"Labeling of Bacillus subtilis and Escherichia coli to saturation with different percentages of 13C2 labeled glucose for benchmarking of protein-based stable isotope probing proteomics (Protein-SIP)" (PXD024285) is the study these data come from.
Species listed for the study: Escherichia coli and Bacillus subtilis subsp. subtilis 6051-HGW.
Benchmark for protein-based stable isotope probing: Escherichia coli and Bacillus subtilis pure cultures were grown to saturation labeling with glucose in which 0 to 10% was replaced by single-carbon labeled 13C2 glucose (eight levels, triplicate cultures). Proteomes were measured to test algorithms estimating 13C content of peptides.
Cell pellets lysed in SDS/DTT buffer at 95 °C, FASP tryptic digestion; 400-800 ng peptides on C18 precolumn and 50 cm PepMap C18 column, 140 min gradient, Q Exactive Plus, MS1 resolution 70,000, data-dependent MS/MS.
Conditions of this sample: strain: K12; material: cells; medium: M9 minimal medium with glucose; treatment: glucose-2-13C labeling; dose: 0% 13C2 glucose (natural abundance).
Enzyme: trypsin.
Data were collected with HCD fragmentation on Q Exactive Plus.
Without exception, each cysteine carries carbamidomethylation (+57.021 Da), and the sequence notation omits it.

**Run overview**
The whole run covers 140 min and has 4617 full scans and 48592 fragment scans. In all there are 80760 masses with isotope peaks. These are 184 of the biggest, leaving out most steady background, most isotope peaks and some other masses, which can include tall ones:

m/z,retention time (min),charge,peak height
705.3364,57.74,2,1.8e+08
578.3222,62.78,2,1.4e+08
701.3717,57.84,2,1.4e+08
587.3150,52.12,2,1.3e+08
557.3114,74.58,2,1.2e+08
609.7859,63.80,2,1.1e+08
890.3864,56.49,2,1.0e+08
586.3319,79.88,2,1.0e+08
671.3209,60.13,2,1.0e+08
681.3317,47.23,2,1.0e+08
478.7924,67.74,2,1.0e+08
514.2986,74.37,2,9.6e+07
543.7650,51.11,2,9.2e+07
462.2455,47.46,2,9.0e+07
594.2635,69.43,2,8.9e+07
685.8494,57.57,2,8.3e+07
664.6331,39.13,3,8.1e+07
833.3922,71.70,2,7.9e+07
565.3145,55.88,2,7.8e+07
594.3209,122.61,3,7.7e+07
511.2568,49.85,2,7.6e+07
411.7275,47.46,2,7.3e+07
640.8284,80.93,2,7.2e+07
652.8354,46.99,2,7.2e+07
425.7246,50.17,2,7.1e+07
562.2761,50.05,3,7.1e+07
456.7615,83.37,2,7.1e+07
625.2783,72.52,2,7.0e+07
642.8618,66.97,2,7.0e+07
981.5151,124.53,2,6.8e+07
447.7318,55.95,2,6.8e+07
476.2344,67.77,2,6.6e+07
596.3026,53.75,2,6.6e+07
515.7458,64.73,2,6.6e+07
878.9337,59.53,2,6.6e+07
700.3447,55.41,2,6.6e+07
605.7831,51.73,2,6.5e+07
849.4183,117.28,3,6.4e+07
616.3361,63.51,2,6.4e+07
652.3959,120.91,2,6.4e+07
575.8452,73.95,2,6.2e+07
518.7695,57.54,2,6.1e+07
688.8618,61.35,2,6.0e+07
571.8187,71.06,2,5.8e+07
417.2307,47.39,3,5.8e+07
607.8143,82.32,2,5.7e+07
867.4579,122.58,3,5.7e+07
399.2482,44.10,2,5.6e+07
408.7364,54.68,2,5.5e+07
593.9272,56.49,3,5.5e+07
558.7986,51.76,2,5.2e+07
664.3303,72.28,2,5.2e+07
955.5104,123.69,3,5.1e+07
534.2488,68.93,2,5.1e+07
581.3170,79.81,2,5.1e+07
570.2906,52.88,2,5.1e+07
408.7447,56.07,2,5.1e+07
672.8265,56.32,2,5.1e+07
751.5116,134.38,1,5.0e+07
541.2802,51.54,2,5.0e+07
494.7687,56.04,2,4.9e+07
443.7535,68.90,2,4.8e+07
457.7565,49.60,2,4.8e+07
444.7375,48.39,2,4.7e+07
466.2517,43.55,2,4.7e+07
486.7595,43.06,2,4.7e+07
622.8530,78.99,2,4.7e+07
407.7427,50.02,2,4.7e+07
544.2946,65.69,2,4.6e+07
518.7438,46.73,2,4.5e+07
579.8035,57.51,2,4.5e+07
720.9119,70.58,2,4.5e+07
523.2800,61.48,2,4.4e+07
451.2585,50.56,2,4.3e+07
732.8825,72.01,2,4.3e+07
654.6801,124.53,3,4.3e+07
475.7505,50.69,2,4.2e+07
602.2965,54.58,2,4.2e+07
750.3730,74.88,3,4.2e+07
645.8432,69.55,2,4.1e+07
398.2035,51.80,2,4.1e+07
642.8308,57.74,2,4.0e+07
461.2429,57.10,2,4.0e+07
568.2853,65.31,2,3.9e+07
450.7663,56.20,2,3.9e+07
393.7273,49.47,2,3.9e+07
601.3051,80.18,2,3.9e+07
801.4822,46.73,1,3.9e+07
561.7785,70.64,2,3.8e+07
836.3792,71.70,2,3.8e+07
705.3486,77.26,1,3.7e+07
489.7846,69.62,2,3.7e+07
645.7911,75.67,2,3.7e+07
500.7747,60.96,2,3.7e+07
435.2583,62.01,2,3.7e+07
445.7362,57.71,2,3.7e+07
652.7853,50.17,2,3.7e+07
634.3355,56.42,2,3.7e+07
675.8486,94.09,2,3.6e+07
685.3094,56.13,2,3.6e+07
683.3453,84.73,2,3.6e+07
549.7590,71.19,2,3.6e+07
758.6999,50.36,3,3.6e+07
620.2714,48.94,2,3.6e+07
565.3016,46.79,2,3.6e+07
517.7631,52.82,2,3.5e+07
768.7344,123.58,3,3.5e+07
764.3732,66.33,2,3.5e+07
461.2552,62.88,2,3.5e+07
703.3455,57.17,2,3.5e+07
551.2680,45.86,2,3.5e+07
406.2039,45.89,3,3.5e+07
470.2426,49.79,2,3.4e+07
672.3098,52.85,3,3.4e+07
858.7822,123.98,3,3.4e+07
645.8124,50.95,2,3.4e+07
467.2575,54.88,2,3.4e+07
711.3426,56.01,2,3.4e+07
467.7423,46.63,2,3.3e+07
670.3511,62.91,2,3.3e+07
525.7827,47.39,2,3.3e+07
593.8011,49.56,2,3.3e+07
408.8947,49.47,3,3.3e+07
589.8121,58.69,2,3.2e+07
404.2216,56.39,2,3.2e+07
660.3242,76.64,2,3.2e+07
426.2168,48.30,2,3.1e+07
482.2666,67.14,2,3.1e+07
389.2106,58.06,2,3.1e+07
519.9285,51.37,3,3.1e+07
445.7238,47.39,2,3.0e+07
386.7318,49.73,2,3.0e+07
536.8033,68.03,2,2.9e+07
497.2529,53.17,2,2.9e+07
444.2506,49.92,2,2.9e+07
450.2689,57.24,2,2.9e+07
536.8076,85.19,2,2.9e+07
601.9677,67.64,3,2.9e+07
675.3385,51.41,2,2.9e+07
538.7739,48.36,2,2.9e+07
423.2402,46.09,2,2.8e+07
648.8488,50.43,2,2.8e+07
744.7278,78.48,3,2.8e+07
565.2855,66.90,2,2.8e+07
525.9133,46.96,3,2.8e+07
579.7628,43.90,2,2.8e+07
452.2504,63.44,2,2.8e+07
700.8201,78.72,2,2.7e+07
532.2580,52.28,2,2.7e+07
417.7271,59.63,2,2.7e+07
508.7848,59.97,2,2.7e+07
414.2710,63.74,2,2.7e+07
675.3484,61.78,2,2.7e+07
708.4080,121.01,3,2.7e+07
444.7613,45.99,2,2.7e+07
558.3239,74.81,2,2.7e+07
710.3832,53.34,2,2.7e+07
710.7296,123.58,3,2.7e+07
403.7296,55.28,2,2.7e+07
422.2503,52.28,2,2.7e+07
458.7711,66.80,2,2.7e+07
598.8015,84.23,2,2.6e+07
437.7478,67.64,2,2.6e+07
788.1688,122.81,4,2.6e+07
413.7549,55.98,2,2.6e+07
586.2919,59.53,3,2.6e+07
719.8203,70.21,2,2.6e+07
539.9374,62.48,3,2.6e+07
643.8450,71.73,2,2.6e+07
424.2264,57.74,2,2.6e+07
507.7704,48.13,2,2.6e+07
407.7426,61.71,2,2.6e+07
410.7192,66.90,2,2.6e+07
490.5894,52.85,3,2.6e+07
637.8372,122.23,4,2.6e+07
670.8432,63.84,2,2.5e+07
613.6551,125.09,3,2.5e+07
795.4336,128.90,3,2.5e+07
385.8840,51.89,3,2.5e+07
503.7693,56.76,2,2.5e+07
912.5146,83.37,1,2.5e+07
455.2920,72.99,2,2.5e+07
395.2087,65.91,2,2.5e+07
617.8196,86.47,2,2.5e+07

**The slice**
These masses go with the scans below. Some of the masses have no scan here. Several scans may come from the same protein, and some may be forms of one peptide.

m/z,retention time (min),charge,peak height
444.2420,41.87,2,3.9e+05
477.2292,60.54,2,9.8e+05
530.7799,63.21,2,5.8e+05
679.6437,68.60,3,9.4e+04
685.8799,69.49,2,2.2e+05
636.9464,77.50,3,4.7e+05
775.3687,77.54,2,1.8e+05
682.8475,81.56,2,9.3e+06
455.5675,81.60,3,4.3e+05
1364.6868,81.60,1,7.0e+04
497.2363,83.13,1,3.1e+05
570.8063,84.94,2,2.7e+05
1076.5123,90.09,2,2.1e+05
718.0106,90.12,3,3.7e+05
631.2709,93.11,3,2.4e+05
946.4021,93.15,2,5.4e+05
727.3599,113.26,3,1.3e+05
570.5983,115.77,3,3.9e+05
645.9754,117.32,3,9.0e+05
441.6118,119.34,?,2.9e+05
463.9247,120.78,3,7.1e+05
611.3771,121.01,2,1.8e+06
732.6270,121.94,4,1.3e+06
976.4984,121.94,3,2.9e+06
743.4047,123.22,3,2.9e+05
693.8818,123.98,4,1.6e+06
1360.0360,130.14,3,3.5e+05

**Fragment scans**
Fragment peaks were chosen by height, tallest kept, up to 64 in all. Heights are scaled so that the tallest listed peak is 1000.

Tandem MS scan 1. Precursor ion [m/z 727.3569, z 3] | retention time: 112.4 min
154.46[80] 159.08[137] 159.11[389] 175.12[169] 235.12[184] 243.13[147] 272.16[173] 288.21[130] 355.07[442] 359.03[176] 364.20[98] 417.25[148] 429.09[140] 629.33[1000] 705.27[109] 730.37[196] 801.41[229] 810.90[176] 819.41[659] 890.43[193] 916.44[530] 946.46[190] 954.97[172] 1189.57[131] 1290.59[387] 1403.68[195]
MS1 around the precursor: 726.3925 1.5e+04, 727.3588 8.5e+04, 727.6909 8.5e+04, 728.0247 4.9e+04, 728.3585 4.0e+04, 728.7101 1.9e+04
Sequences that fit:
1. TGLEAAPHLTCIDATPDELR	0.99
Ion assignments: 159.08 [b2+], 175.12 [y1+], 235.12 [int PH], 243.13 [int LE], 272.16 [b3+], 288.21 [y2+], 417.25 [y3+], 629.33 [y5+], 730.37 [y6+], 801.41 [y7+], 810.90 [y14-NH3++], 819.41 [y14++], 890.43 [y16++], 916.44 [y8+], 946.46 [y17-NH3++], 954.97 [y17++], 1189.57 [y10+], 1290.59 [y11+], 1403.68 [y12+]

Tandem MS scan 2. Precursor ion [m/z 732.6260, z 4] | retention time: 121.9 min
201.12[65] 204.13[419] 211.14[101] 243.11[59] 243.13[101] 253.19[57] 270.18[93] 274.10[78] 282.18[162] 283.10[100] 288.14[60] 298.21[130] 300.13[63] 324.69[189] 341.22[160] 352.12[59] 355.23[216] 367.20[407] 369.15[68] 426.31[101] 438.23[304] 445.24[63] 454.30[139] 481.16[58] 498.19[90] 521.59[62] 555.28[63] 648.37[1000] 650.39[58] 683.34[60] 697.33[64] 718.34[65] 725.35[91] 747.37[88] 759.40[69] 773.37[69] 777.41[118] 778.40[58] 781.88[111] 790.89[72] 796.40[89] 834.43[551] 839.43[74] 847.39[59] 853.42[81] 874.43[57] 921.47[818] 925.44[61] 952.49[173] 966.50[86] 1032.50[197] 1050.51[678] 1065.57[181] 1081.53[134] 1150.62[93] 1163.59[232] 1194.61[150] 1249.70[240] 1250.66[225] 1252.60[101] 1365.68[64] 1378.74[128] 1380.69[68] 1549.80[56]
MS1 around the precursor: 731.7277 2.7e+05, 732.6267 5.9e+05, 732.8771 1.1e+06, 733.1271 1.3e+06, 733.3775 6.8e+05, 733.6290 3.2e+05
Sequences that fit:
1. AIIGVMVESHLVEGNQSLESGEPLAYGK	0.99
Ion assignments: 201.12 [int SL], 204.13 [y2+], 211.14 [int PL], 243.11 [int NQ], 243.13 [int LE], 270.18 [int IGV], 274.10 [int ESG], 282.18 [int PLA], 288.14 [int GVM], 298.21 [b3+], 300.13 [int GNQ], 324.69 [y6++], 355.23 [b4+], 367.20 [y3+], 426.31 [a5+], 438.23 [y4+], 445.24 [int PLAY], 454.30 [b5+], 648.37 [y6+], 759.40 [y7-H2O+], 777.41 [y7+], 834.43 [y8+], 839.43 [b16++], 874.43 [b17-NH3++], 921.47 [y9+], 1032.50 [y10-H2O+], 1050.51 [y10+], 1150.62 [b11+], 1163.59 [y11+], 1249.70 [b12+], 1378.74 [b13+], 1549.80 [b15+]

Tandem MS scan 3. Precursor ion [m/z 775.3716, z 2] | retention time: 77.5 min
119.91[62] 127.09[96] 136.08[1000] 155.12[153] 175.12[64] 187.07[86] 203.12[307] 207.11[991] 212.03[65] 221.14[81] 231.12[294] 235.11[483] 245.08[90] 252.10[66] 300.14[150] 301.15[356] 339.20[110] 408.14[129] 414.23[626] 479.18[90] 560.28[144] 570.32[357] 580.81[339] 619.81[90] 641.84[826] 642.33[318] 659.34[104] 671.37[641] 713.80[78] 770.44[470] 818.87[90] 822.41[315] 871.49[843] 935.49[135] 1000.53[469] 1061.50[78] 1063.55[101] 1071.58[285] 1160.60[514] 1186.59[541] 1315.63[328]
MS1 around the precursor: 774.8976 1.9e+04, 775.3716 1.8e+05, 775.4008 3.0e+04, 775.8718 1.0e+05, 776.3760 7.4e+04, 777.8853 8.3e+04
Sequences that fit: none found
Part of the spectrum fits: VMSAPQLYVGQEAR [z=2] - 231.12 [b2+], 560.28 [y5+], 659.34 [y6+], 822.41 [y7+], 935.49 [y8+], 1063.55 [y9+]

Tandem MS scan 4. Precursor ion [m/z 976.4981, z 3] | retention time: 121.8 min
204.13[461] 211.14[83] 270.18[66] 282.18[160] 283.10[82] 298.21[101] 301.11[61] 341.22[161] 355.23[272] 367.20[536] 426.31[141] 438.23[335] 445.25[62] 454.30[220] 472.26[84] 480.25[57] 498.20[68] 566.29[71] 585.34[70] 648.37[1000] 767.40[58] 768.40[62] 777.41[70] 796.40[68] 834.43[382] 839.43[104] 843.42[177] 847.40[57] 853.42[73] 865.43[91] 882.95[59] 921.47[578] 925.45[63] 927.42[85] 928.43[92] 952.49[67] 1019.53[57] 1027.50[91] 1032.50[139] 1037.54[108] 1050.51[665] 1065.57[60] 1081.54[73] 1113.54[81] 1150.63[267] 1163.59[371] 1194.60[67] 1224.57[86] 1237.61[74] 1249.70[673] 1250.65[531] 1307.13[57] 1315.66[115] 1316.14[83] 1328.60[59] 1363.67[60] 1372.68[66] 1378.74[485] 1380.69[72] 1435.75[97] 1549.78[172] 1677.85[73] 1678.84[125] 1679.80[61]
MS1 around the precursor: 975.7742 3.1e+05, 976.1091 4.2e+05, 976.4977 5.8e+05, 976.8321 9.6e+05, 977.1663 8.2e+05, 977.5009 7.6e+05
The same neutral mass as scan 2, in a different charge state and at about the same time. The peaks in common include scan 2's y3+, y4+, y6+, y7+, y8+, y9+, y10+ and y11+.
Sequences that fit:
1. AIIGVMVESHLVEGNQSLESGEPLAYGK	0.99
Ion assignments: 204.13 [y2+], 211.14 [int PL], 270.18 [int IGV], 282.18 [int PLA], 283.10 [int EGN-H2O], 298.21 [b3+], 301.11 [int EGN], 355.23 [b4+], 367.20 [y3+], 426.31 [a5+], 438.23 [y4+], 445.25 [int PLAY], 454.30 [b5+], 585.34 [b6+], 648.37 [y6+], 777.41 [y7+], 834.43 [y8+], 839.43 [b16++], 882.95 [b17++], 921.47 [y9+], 1019.53 [b10-H2O+], 1032.50 [y10-H2O+], 1037.54 [b10+], 1050.51 [y10+], 1113.54 [y21-H2O++], 1150.63 [b11+], 1163.59 [y11+], 1237.61 [y23++], 1249.70 [b12+], 1307.13 [y25-NH3++], 1315.66 [y25++], 1363.67 [y26-NH3++], 1378.74 [b13+], 1435.75 [b14+], 1677.85 [b16+]

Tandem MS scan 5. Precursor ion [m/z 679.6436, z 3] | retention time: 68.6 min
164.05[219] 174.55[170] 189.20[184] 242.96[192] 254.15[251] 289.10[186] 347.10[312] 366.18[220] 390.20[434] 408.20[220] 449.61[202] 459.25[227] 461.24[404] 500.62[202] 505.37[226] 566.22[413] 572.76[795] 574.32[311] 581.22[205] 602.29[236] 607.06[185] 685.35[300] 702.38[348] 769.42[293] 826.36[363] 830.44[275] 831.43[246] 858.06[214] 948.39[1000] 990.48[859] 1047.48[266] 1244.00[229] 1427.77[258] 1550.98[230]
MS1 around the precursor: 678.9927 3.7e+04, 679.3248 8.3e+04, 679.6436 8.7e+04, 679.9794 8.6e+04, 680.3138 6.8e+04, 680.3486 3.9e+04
Sequences that fit:
1. KQMDVCADVCQQIAGGEK	0.90
Ion assignments: 289.10 [int CQ], 390.20 [y4+], 461.24 [y5+], 574.32 [y6+], 602.29 [b5+], 685.35 [y7-NH3+], 702.38 [y7+], 830.44 [y8+], 948.39 [b8+], 990.48 [y9+], 1047.48 [b9+]

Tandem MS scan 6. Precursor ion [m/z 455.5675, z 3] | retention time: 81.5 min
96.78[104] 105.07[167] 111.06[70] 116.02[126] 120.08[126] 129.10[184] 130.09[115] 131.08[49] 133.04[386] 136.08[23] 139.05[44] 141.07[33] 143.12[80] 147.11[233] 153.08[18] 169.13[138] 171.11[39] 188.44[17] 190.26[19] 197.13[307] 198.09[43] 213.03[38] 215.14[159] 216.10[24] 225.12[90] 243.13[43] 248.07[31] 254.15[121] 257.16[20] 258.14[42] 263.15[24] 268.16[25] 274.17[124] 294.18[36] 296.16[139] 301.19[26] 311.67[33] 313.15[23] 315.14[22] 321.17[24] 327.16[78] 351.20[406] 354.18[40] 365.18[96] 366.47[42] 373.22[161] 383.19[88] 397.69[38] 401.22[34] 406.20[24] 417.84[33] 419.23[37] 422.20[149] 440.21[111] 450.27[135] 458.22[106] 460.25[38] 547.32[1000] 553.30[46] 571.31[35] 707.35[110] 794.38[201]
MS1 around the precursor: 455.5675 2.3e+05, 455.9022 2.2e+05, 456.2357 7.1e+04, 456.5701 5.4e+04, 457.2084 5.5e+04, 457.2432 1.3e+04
Sequences that fit:
1. ELASGLSCPVGFK	0.99
Ion assignments: 120.08 [imm(F)], 129.10 [y1-H2O+], 130.09 [y1-NH3+], 133.04 [imm(C(cam))], 143.12 [int GL-CO], 147.11 [y1+], 169.13 [int PV-CO], 171.11 [int GL], 197.13 [int PV], 198.09 [int ASG-H2O], 215.14 [a2+], 216.10 [int ASG], 225.12 [b2-H2O+], 243.13 [b2+], 248.07 [int SC], 254.15 [int PVG], 258.14 [int SGL], 274.17 [y5++], 294.18 [y2+], 296.16 [b3-H2O+], 351.20 [y3+], 354.18 [y6++], 383.19 [b4-H2O+], 397.69 [y7++], 401.22 [int PVGF], 440.21 [b5-H2O+], 450.27 [y4+], 458.22 [b5+], 547.32 [y5+], 553.30 [b6-H2O+], 571.31 [b6+], 707.35 [y6+], 794.38 [y7+]

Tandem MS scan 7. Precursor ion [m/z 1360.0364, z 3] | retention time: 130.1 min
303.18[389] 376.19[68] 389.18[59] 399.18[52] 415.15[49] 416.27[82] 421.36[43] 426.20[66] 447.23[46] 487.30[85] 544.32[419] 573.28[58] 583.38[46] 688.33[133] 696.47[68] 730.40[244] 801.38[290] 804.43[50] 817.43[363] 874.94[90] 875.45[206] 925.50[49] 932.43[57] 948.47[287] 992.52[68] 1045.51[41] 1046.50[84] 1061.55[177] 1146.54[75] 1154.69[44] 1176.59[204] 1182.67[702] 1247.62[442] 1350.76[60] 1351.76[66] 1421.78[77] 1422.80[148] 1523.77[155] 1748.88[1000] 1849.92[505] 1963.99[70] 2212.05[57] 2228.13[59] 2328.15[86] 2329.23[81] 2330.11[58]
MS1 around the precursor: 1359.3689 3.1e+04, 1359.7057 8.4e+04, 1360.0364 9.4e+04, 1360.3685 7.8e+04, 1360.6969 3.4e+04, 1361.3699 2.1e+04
Sequences that fit:
1. KLLLDINDSGLPAAGEFLDMITPQYLADLMSWGAIGAR via the M+2 peak	0.99
Ion assignments: 303.18 [y3+], 376.19 [int FLD], 389.18 [int PQY], 416.27 [y4+], 426.20 [int PAAGE], 487.30 [y5+], 544.32 [y6+], 583.38 [b5+], 688.33 [int PQYLAD], 696.47 [b6+], 730.40 [y7+], 804.43 [b16++], 817.43 [y8+], 874.94 [y16++], 875.45 [y16++ M+1], 925.50 [b18-H2O++], 948.47 [y9+], 1061.55 [y10+], 1176.59 [y11+], 1182.67 [b11+], 1247.62 [y12+], 1350.76 [b13+], 1351.76 [b13+ M+1], 1421.78 [b14+], 1523.77 [y14+], 1748.88 [y16+], 1849.92 [y17+]

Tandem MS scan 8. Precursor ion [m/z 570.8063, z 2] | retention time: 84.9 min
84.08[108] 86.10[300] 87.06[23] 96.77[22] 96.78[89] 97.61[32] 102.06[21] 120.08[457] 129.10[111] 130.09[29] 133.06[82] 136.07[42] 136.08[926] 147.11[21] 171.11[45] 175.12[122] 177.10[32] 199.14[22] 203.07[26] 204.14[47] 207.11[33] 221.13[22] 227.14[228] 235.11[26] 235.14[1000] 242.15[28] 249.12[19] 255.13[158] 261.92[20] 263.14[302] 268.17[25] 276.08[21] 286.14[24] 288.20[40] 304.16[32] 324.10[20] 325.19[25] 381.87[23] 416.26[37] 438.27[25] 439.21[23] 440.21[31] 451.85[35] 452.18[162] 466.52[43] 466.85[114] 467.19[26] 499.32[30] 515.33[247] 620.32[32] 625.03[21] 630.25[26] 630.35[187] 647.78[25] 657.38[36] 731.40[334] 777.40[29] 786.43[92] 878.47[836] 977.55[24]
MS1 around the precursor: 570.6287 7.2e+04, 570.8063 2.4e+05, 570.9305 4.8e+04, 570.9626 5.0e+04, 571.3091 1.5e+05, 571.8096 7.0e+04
Sequences that fit:
1. YVFTDVQLR	0.99
Ion assignments: 86.10 [imm(L/I)], 120.08 [imm(F)], 136.08 [imm(Y)], 175.12 [y1+], 221.13 [int FT-CO], 235.14 [a2+], 242.15 [int QL], 249.12 [int FT], 263.14 [b2+], 288.20 [y2+], 416.26 [y3+], 515.33 [y4+], 630.35 [y5+], 731.40 [y6+], 878.47 [y7+], 977.55 [y8+]

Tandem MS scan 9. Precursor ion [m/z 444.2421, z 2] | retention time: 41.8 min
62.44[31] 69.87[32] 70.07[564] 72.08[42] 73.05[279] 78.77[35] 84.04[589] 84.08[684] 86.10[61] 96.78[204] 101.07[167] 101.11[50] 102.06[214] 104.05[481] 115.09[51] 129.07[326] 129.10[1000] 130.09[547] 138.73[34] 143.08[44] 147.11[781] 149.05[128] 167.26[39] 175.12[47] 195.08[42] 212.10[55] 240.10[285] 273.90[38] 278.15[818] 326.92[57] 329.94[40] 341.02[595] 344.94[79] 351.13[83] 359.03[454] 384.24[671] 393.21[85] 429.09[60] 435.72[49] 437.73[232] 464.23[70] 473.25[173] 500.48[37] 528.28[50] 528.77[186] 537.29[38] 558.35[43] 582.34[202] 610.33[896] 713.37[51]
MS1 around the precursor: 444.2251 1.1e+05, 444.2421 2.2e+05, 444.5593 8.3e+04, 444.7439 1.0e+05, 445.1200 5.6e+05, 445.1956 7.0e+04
Sequences that fit:
1. RINPEMK	0.55
2. something else	0.45
Ion assignments: 70.07 [imm(P)], 84.04 [imm(E-H2O)], 84.08 [imm(K-NH3)], 86.10 [imm(L/I)], 101.11 [imm(K)], 102.06 [imm(E)], 104.05 [imm(M)], 129.10 [y1-H2O+], 130.09 [y1-NH3+], 147.11 [y1+], 212.10 [int NP], 278.15 [y2+], 384.24 [b3+], 435.72 [prec-NH3++], 582.34 [a5+], 610.33 [b5+], 713.37 [y6-H2O+]

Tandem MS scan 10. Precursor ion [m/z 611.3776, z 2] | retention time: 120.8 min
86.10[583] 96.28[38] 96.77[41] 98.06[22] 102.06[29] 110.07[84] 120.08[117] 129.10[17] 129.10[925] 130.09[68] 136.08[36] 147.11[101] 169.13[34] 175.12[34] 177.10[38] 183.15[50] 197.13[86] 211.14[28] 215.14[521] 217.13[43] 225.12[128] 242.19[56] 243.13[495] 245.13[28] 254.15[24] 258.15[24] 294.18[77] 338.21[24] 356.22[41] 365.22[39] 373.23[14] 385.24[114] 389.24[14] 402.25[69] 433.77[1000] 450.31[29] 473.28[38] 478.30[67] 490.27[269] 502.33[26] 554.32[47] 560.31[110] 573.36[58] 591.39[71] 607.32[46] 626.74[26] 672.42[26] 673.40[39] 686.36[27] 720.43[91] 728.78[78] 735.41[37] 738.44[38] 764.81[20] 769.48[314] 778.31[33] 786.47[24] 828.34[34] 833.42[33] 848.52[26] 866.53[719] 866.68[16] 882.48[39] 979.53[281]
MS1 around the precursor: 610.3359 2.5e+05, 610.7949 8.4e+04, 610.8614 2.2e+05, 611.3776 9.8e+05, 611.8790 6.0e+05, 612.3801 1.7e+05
Sequences that fit:
1. ELLPPVALLEK	0.99
Ion assignments: 86.10 [imm(L/I)], 102.06 [a1+], 129.10 [y1-H2O+], 130.09 [y1-NH3+], 147.11 [y1+], 169.13 [int PV-CO], 183.15 [int LP-CO], 197.13 [int PV], 211.14 [int LP], 215.14 [a2+], 225.12 [b2-H2O+], 243.13 [b2+], 258.15 [y2-H2O+], 294.18 [int PPV], 338.21 [b3-H2O+], 356.22 [b3+], 365.22 [int PPVA], 385.24 [y7++], 389.24 [y3+], 433.77 [y8++], 478.30 [int PPVAL], 502.33 [y4+], 573.36 [y5+], 591.39 [int PPVALL], 672.42 [y6+], 720.43 [b7+], 769.48 [y7+], 848.52 [y8-H2O+], 866.53 [y8+]

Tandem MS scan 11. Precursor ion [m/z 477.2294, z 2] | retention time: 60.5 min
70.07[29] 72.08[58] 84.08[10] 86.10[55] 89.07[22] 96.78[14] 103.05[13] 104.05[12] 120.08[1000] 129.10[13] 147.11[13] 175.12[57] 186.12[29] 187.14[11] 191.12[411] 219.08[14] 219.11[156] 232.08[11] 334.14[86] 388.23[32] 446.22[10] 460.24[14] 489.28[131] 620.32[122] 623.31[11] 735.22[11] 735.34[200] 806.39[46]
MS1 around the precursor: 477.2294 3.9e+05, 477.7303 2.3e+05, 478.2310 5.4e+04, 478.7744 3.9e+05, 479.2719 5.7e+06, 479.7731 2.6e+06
Sequences that fit:
1. FADMTNVR	0.99
Ion assignments: 72.08 [imm(V)], 104.05 [imm(M)], 120.08 [imm(F)], 175.12 [y1+], 191.12 [a2+], 219.11 [b2+], 334.14 [b3+], 388.23 [y3+], 489.28 [y4+], 620.32 [y5+], 735.34 [y6+], 806.39 [y7+]

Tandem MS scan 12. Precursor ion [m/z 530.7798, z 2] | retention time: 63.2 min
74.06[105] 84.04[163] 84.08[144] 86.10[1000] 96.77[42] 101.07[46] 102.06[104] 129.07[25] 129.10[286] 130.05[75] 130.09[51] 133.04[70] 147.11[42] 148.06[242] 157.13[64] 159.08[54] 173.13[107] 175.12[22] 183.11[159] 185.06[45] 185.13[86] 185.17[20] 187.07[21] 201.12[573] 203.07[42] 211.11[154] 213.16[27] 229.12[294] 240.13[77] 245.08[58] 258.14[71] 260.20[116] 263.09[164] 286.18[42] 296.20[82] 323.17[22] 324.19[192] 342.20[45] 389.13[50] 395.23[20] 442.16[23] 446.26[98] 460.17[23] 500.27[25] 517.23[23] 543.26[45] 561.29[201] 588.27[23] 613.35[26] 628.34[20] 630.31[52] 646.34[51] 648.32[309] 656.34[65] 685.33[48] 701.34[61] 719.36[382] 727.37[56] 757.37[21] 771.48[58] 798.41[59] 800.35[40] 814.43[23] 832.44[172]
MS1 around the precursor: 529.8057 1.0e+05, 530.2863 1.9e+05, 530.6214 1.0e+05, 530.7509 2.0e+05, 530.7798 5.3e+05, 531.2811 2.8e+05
Sequences that fit:
1. EVIASN[Deamidated]GEKL	0.99
Ion assignments: 84.04 [imm(E-H2O)], 84.08 [imm(K-NH3)], 86.10 [imm(L/I)], 102.06 [a1+], 157.13 [int IA-CO], 159.08 [int AS], 185.06 [int SN[Deamidated]-H2O], 185.13 [int IA], 185.17 [int VI-CO], 187.07 [int GE], 201.12 [a2+], 203.07 [int SN[Deamidated]], 211.11 [b2-H2O+], 213.16 [int VI], 229.12 [b2+], 240.13 [int EK-H2O], 258.14 [int EK], 260.20 [y2+], 324.19 [b3-H2O+], 342.20 [b3+], 389.13 [int SN[Deamidated]GE], 395.23 [b4-H2O+], 446.26 [y4+], 500.27 [b5+], 561.29 [y5+], 630.31 [y6-H2O+], 648.32 [y6+], 701.34 [y7-H2O+], 719.36 [y7+], 814.43 [y8-H2O+], 832.44 [y8+]

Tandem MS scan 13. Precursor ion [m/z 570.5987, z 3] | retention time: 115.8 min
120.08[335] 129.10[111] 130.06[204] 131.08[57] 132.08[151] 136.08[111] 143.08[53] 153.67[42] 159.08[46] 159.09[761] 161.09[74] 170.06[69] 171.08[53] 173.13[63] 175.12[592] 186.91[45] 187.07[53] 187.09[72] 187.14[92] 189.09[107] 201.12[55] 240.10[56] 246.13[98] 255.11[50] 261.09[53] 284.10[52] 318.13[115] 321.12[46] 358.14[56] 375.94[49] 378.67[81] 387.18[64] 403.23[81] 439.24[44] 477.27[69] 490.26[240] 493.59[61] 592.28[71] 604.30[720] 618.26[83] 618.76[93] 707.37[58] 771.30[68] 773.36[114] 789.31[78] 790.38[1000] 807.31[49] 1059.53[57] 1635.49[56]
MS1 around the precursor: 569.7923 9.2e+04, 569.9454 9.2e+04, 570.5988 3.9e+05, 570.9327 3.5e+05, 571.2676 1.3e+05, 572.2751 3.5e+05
Sequences that fit:
1. TSEMEQTLWNSIDR	0.99
Ion assignments: 159.09 [imm(W)], 161.09 [a2+], 171.08 [b2-H2O+], 173.13 [int SI-CO], 175.12 [y1+], 189.09 [b2+], 201.12 [int SI], 261.09 [int EM], 318.13 [b3+], 387.18 [y6-NH3++], 403.23 [y3+], 490.26 [y4+], 604.30 [y5+], 773.36 [y6-NH3+], 789.31 [b7-H2O+], 790.38 [y6+]

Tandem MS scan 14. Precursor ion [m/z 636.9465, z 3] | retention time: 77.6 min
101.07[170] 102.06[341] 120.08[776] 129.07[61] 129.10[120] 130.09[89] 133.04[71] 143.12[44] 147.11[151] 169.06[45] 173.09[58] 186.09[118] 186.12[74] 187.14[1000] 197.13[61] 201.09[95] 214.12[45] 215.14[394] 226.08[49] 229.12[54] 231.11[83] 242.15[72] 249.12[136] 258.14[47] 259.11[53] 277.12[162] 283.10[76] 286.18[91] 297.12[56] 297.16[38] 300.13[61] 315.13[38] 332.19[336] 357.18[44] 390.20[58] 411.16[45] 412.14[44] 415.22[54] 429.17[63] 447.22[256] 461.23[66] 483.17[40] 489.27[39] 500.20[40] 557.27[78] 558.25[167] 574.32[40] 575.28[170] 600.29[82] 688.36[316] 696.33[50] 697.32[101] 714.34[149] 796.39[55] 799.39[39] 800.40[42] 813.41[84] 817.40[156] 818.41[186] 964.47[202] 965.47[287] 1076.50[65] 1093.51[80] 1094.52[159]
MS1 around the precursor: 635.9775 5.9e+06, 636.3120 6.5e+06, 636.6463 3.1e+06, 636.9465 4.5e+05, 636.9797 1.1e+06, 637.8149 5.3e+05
Compared with scan 5, the neutral mass is about 128.09 Da lighter. The peaks in common include that scan's y4+, y5+ and y6+.
Sequences that fit:
1. QMDVCADVCQQIAGGEK	0.90
Ion assignments: 101.07 [a1+], 102.06 [imm(E)], 129.10 [y1-H2O+], 130.09 [y1-NH3+], 133.04 [imm(C(cam))], 147.11 [y1+], 258.14 [y2-H2O+], 390.20 [y4+], 461.23 [y5+], 574.32 [y6+], 813.41 [y8-NH3+]
Likely interfering peptide: TLAEGQNVEFEIQDGQK [z=3] - 215.14 [b2+], 286.18 [b3+], 332.19 [y3+], 415.22 [b4+], 447.22 [y4+], 575.28 [y5+], 688.36 [y6+], 714.34 [b7+], 817.40 [y7+], 964.47 [y8+], 1093.51 [y9+]

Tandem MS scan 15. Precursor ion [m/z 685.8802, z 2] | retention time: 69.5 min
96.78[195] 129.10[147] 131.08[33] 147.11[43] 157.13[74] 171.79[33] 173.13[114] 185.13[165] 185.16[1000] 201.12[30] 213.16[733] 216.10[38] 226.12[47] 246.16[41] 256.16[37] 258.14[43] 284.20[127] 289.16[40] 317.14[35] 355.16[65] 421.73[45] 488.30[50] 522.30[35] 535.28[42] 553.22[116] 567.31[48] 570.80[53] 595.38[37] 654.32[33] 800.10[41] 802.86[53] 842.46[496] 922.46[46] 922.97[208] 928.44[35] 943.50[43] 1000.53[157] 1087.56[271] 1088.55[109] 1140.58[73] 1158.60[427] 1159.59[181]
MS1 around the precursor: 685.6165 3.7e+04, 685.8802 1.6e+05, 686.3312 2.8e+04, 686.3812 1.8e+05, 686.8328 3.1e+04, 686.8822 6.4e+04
Sequences that fit:
1. VLASGTPQELVEK	0.99
Ion assignments: 129.10 [y1-H2O+], 147.11 [y1+], 157.13 [int LA-CO], 185.13 [int LA], 185.16 [a2+], 213.16 [b2+], 216.10 [int ASG], 226.12 [int PQ], 258.14 [y2-H2O+], 284.20 [b3+], 317.14 [int ASGT], 355.16 [int PQE], 421.73 [y7++], 488.30 [y4+], 535.28 [y10-H2O++], 567.31 [int PQELV], 570.80 [y11-H2O++], 842.46 [y7+], 943.50 [y8+], 1000.53 [y9+], 1087.56 [y10+], 1140.58 [y11-H2O+], 1158.60 [y11+]

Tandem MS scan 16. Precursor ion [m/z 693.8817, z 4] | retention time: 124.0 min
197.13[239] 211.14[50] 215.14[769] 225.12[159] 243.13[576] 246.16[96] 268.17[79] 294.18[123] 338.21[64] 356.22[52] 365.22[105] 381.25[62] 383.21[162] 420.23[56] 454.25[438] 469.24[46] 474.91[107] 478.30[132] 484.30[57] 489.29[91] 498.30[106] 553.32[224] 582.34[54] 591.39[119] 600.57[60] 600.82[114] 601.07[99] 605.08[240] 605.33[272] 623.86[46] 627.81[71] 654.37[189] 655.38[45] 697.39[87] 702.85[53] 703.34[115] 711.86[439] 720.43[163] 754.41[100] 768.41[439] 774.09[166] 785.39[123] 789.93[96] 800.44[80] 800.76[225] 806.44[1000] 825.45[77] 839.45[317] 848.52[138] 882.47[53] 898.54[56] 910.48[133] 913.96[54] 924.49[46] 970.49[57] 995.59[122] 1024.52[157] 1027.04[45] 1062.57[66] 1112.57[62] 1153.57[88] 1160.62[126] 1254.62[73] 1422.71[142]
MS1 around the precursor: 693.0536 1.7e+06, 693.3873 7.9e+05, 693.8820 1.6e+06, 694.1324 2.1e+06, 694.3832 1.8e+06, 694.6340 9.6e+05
Relative to scan 10, this peptide measures about 1550.76 Da heavier. Recurring here: scan 10's b2+, b3+ and b7+. Moved by the same mass, divided by the ion's charge: that scan's y7++ to 1160.62 (y22++ here).
Sequences that fit:
1. ELLPPVALLEKFPATENAANTVAHAR	0.99
Ion assignments: 197.13 [int PV], 211.14 [int LP], 215.14 [a2+], 225.12 [b2-H2O+], 243.13 [b2+], 246.16 [y2+], 268.17 [int PVA], 294.18 [int PPV], 338.21 [b3-H2O+], 356.22 [b3+], 365.22 [int PPVA], 381.25 [int PVAL], 383.21 [y3+], 420.23 [y8++], 454.25 [y4+], 474.91 [y14+++], 478.30 [int PPVAL], 553.32 [y5+], 591.39 [int PPVALL], 605.08 [y23++++], 605.33 [y23++++ M+1], 627.81 [y12++], 654.37 [y6+], 702.85 [y14-H2O++], 703.34 [y14-NH3++], 711.86 [y14++], 720.43 [b7+], 768.41 [y7+], 774.09 [y22+++], 785.39 [y15++], 806.44 [y23+++], 839.45 [y8+], 910.48 [y9+], 913.96 [y17++], 970.49 [y18++], 1024.52 [y10+], 1027.04 [y19++], 1062.57 [y20++], 1153.57 [y11+], 1160.62 [y22++], 1254.62 [y12+], 1422.71 [y14+]

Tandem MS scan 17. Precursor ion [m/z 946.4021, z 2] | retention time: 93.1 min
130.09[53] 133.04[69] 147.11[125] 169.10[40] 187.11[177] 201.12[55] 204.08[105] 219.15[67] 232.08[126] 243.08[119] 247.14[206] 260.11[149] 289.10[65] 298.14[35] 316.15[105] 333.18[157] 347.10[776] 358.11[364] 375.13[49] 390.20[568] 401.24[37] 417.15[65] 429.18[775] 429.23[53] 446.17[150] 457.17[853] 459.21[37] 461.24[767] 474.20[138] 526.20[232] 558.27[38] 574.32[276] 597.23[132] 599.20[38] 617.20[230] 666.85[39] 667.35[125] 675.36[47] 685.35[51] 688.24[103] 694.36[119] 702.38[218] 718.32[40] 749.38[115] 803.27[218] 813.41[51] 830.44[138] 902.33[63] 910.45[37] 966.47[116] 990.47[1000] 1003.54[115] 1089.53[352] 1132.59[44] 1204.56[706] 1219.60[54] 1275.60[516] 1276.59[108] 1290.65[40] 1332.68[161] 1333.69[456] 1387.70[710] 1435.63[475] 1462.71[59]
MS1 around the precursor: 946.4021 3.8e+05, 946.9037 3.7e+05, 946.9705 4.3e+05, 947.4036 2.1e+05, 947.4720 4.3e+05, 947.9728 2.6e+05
Relative to scan 14, this peptide measures about 17.03 Da lighter. Shared peaks include scan 14's y1+, y4+, y5+ and y6+.
Sequences that fit:
1. [Gln->pyro-Glu]-QMDVCADVCQQIAGGEK	0.99
Ion assignments: 130.09 [y1-NH3+], 133.04 [imm(C(cam))], 147.11 [y1+], 204.08 [int CA-CO], 232.08 [int CA], 243.08 [b2+], 260.11 [int VC], 289.10 [int CQ], 316.15 [y3-NH3+], 333.18 [y3+], 347.10 [int CAD], 358.11 [b3+], 375.13 [int DVC], 390.20 [y4+], 417.15 [int CQQ], 429.18 [a4+], 446.17 [int DVCA], 457.17 [b4+], 461.24 [y5+], 574.32 [y6+], 599.20 [b5-H2O+], 617.20 [b5+], 685.35 [y7-NH3+], 688.24 [b6+], 702.38 [y7+], 718.32 [y13++], 803.27 [b7+], 813.41 [y8-NH3+], 830.44 [y8+], 902.33 [b8+], 990.47 [y9+], 1089.53 [y10+], 1204.56 [y11+], 1275.60 [y12+], 1435.63 [y13+]

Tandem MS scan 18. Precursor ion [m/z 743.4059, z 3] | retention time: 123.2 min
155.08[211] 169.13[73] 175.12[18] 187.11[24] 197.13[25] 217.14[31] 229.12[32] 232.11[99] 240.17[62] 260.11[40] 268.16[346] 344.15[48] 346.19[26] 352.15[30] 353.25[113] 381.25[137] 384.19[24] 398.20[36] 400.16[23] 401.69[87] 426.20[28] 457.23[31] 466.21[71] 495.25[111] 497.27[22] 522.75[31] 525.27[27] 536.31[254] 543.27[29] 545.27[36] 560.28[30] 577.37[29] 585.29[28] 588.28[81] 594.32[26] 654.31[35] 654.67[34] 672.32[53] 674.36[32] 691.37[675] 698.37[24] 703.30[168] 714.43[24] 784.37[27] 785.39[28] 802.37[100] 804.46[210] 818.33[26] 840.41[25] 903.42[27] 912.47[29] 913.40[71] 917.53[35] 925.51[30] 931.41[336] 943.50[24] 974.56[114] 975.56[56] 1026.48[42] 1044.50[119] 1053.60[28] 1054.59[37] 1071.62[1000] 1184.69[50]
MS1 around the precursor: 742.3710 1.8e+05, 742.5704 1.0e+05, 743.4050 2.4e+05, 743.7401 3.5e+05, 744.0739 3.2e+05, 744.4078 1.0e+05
Sequences that fit:
1. CVSAGIDVEIIPGILPVSNFK	0.99
Ion assignments: 155.08 [int PG], 169.13 [int PV-CO], 187.11 [int VS], 197.13 [int PV], 229.12 [int ID], 232.11 [a2+], 260.11 [b2+], 268.16 [int IPG], 344.15 [int DVE], 346.19 [y6++], 381.25 [int IIPG], 398.20 [int PVSN], 400.16 [b4-H2O+], 457.23 [int IDVE], 495.25 [y4+], 536.31 [y10++], 545.27 [int PVSNF], 560.28 [a6+], 577.37 [int PGILPV], 588.28 [b6+], 594.32 [y5+], 691.37 [y6+], 703.30 [b7+], 784.37 [b8-H2O+], 802.37 [b8+], 804.46 [y7+], 903.42 [a9+], 913.40 [b9-H2O+], 917.53 [y8+], 931.41 [b9+], 974.56 [y9+], 1026.48 [b10-H2O+], 1044.50 [b10+], 1053.60 [y10-H2O+], 1054.59 [y10-NH3+], 1071.62 [y10+], 1184.69 [y11+]

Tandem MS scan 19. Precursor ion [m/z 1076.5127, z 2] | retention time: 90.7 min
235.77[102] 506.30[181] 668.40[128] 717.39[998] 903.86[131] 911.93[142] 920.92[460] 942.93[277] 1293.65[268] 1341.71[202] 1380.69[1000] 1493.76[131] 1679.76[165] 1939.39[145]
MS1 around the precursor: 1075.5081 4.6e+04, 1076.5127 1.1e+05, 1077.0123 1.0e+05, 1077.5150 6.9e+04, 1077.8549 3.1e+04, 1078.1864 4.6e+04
Sequences that fit:
1. AEGGTGDAISGFEGSVPNPYVK	0.60
2. something else	0.40
Ion assignments: 506.30 [y4+], 717.39 [y6+], 1293.65 [y12+], 1380.69 [y13+], 1493.76 [y14+]

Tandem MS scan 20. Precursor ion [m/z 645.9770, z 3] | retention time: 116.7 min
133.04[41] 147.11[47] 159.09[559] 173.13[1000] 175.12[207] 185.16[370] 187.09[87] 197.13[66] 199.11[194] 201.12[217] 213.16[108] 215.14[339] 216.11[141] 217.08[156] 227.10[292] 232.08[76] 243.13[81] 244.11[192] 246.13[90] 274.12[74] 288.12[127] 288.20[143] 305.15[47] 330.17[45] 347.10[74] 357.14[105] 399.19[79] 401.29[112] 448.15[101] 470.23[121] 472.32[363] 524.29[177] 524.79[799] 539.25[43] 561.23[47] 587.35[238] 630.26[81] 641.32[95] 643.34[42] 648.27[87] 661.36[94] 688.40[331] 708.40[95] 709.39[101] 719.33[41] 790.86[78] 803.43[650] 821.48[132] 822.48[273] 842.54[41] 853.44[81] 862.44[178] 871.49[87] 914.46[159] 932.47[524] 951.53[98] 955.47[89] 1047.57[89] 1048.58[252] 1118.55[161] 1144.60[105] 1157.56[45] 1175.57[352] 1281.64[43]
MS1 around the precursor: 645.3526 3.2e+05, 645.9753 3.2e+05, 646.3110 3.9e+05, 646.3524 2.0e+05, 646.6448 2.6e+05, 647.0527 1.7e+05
Sequences that fit:
1. SITDACIGWEDTDALLR	0.99
Ion assignments: 133.04 [imm(C(cam))], 159.09 [imm(W)], 173.13 [a2+], 175.12 [y1+], 197.13 [int IT-H2O], 201.12 [b2+], 215.14 [int IT], 216.11 [int GW-CO], 217.08 [int TD], 232.08 [int AC], 244.11 [int GW], 246.13 [int CI-CO], 274.12 [int CI], 288.12 [int TDA], 288.20 [y2+], 330.17 [int ITD], 347.10 [int DAC], 399.19 [b4-H2O+], 401.29 [y3+], 448.15 [int TDAC], 470.23 [b5-H2O+], 472.32 [y4+], 587.35 [y5+], 630.26 [b6-H2O+], 648.27 [b6+], 688.40 [y6+], 803.43 [y7+], 914.46 [y8-H2O+], 932.47 [y8+], 1118.55 [y9+], 1157.56 [y10-H2O+], 1175.57 [y10+]

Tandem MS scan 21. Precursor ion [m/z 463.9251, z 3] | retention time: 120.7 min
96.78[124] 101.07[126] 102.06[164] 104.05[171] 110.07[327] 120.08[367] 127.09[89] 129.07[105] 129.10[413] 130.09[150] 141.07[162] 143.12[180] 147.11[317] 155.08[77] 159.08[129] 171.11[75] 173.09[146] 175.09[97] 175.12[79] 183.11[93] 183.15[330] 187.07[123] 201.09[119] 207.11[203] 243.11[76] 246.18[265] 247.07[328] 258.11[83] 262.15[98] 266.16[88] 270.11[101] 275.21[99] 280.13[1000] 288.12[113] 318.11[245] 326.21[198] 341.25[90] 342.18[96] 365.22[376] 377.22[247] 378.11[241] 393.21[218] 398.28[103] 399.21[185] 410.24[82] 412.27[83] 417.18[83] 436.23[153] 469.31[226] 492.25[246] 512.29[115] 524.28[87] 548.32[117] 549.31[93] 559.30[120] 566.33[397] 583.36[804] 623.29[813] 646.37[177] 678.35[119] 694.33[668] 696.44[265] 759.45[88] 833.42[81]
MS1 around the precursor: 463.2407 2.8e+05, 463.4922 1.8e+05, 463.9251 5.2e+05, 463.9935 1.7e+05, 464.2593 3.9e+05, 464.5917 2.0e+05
Sequences that fit:
1. KLVGANIAMDMVK	0.99
Ion assignments: 104.05 [imm(M)], 129.10 [y1-H2O+], 130.09 [y1-NH3+], 147.11 [y1+], 243.11 [int GAN], 246.18 [y2+], 318.11 [int AMD], 341.25 [b3+], 342.18 [int VGAN], 377.22 [y3+], 378.11 [int MDM], 398.28 [b4+], 469.31 [b5+], 492.25 [y4+], 566.33 [b6-NH3+], 583.36 [b6+], 623.29 [y5+], 694.33 [y6+], 696.44 [b7+]

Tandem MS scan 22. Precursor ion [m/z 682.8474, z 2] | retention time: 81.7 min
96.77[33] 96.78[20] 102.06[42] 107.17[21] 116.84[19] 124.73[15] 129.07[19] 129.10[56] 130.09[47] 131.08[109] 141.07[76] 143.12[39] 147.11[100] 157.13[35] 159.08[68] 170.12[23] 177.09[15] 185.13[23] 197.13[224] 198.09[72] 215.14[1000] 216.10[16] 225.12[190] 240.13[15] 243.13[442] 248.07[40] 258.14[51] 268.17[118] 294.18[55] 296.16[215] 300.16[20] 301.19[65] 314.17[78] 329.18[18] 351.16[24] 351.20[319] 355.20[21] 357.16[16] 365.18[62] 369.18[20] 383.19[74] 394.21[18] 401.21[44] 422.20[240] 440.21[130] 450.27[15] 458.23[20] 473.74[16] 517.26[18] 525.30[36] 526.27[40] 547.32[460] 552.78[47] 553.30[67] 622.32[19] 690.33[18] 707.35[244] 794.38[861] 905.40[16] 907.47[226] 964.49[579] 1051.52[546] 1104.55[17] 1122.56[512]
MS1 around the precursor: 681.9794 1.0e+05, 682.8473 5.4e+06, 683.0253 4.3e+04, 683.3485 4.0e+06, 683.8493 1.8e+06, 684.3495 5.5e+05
The same neutral mass as scan 6, at another charge and at about the same time. Shared peaks include that scan's b5+, y1+, y2+, y3+, y4+, y5+, y6+ and y7+.
Sequences that fit:
1. ELASGLSCPVGFK	0.99
Ion assignments: 102.06 [a1+], 129.10 [y1-H2O+], 130.09 [y1-NH3+], 131.08 [int AS-CO], 141.07 [int AS-H2O], 147.11 [y1+], 157.13 [int LA-CO], 159.08 [int AS], 185.13 [int LA], 197.13 [int PV], 198.09 [int ASG-H2O], 215.14 [a2+], 216.10 [int ASG], 225.12 [b2-H2O+], 240.13 [int SGL-H2O], 243.13 [b2+], 248.07 [int SC], 258.14 [int SGL], 294.18 [y2+], 296.16 [b3-H2O+], 314.17 [b3+], 329.18 [int LASG], 351.20 [y3+], 357.16 [int CPV], 383.19 [b4-H2O+], 440.21 [b5-H2O+], 450.27 [y4+], 458.23 [b5+], 473.74 [y9-H2O++], 517.26 [y10-H2O++], 547.32 [y5+], 552.78 [y11-H2O++], 553.30 [b6-H2O+], 690.33 [y6-NH3+], 707.35 [y6+], 794.38 [y7+], 907.47 [y8+], 964.49 [y9+], 1051.52 [y10+], 1104.55 [y11-H2O+], 1122.56 [y11+]

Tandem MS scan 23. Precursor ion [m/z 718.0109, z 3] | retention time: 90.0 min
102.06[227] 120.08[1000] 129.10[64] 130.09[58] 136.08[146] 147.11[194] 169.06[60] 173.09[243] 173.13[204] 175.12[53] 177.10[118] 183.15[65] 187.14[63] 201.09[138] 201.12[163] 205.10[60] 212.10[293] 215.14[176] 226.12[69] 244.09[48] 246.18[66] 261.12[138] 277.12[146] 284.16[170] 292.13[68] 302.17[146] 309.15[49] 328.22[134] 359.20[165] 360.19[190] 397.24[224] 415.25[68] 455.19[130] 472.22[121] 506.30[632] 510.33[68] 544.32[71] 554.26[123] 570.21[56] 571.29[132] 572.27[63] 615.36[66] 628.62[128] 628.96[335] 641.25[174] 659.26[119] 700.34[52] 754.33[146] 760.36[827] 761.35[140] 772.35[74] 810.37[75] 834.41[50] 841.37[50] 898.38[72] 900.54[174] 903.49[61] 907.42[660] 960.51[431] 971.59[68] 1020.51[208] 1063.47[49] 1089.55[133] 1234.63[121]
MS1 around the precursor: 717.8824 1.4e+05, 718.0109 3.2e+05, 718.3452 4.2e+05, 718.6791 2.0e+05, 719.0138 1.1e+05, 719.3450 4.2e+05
Sequences that fit:
1. AEGGTGDAISGFEGSVPNPYVK	0.90
Ion assignments: 102.06 [imm(E)], 120.08 [imm(F)], 129.10 [y1-H2O+], 130.09 [y1-NH3+], 136.08 [imm(Y)], 147.11 [y1+], 173.09 [a2+], 201.09 [b2+], 244.09 [int EGG], 246.18 [y2+], 284.16 [int SVP], 292.13 [int SGF], 309.15 [int PNP], 359.20 [y6++], 360.19 [int PYV], 455.19 [b6-H2O+], 472.22 [int PNPY], 506.30 [y4+], 570.21 [b7-H2O+], 571.29 [int PNPYV], 641.25 [b8-H2O+], 659.26 [b8+], 754.33 [b9-H2O+], 772.35 [b9+], 841.37 [b10-H2O+], 898.38 [b11-H2O+], 903.49 [y8+], 960.51 [y9+], 1063.47 [b12+], 1089.55 [y10+]

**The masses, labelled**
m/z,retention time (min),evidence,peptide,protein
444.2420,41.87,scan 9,RINPEMK (uncertain),"bglA, if the peptide is right"
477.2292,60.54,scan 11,FADMTNVR,metF
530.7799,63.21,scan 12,EVIASN[Deamidated]GEKL,bglA
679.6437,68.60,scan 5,KQMDVCADVCQQIAGGEK,aroG
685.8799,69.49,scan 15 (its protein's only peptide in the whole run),VLASGTPQELVEK,rbbA (rests on one peptide)
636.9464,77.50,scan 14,QMDVCADVCQQIAGGEK,aroG
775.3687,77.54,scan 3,unknown,-
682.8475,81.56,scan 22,ELASGLSCPVGFK,aroG
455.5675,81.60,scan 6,ELASGLSCPVGFK,aroG
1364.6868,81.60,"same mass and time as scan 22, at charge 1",ELASGLSCPVGFK,aroG
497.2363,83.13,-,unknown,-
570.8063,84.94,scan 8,YVFTDVQLR,bglA
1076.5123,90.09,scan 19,AEGGTGDAISGFEGSVPNPYVK (uncertain),"bglA, if the peptide is right"
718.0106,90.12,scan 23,AEGGTGDAISGFEGSVPNPYVK,bglA
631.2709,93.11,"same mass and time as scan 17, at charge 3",[Gln->pyro-Glu]-QMDVCADVCQQIAGGEK,aroG
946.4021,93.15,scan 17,[Gln->pyro-Glu]-QMDVCADVCQQIAGGEK,aroG
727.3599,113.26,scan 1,TGLEAAPHLTCIDATPDELR,metF
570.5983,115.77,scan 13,TSEMEQTLWNSIDR,metF
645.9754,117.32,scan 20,SITDACIGWEDTDALLR,aroG
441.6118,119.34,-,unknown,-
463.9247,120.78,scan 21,KLVGANIAMDMVK,metF
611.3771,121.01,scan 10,ELLPPVALLEK,aroG
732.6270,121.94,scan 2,AIIGVMVESHLVEGNQSLESGEPLAYGK,aroG
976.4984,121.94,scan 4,AIIGVMVESHLVEGNQSLESGEPLAYGK,aroG
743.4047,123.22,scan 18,CVSAGIDVEIIPGILPVSNFK,metF
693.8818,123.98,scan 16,ELLPPVALLEKFPATENAANTVAHAR,aroG
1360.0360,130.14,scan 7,KLLLDINDSGLPAAGEFLDMITPQYLADLMSWGAIGAR via the M+2 peak,aroG

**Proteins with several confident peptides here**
- Scans 1, 11, 13, 18 and 21: 5 peptides of 5,10-methylenetetrahydrofolate reductase (metF, P0AEZ1). These scans cover residues 34-47, 81-100, 198-218, 223-230 and 250-262 of its 296 residues.
- Scans 2, 4, 5, 6, 7, 10, 14, 16, 17, 20 and 22: 8 peptides of Phospho-2-dehydro-3-deoxyheptonate aldolase, Phe-sensitive (aroG, P0AB92). These scans cover residues 15-40, 128-165, 174-186 and 277-339 of its 350 residues.
- Scans 8, 12 and 23: 3 peptides of 6-phospho-beta-glucosidase BglA (bglA, Q46829). These scans cover residues 268-276, 324-345 and 470-479 of its 479 residues. Scans 9 and 19 may belong here too.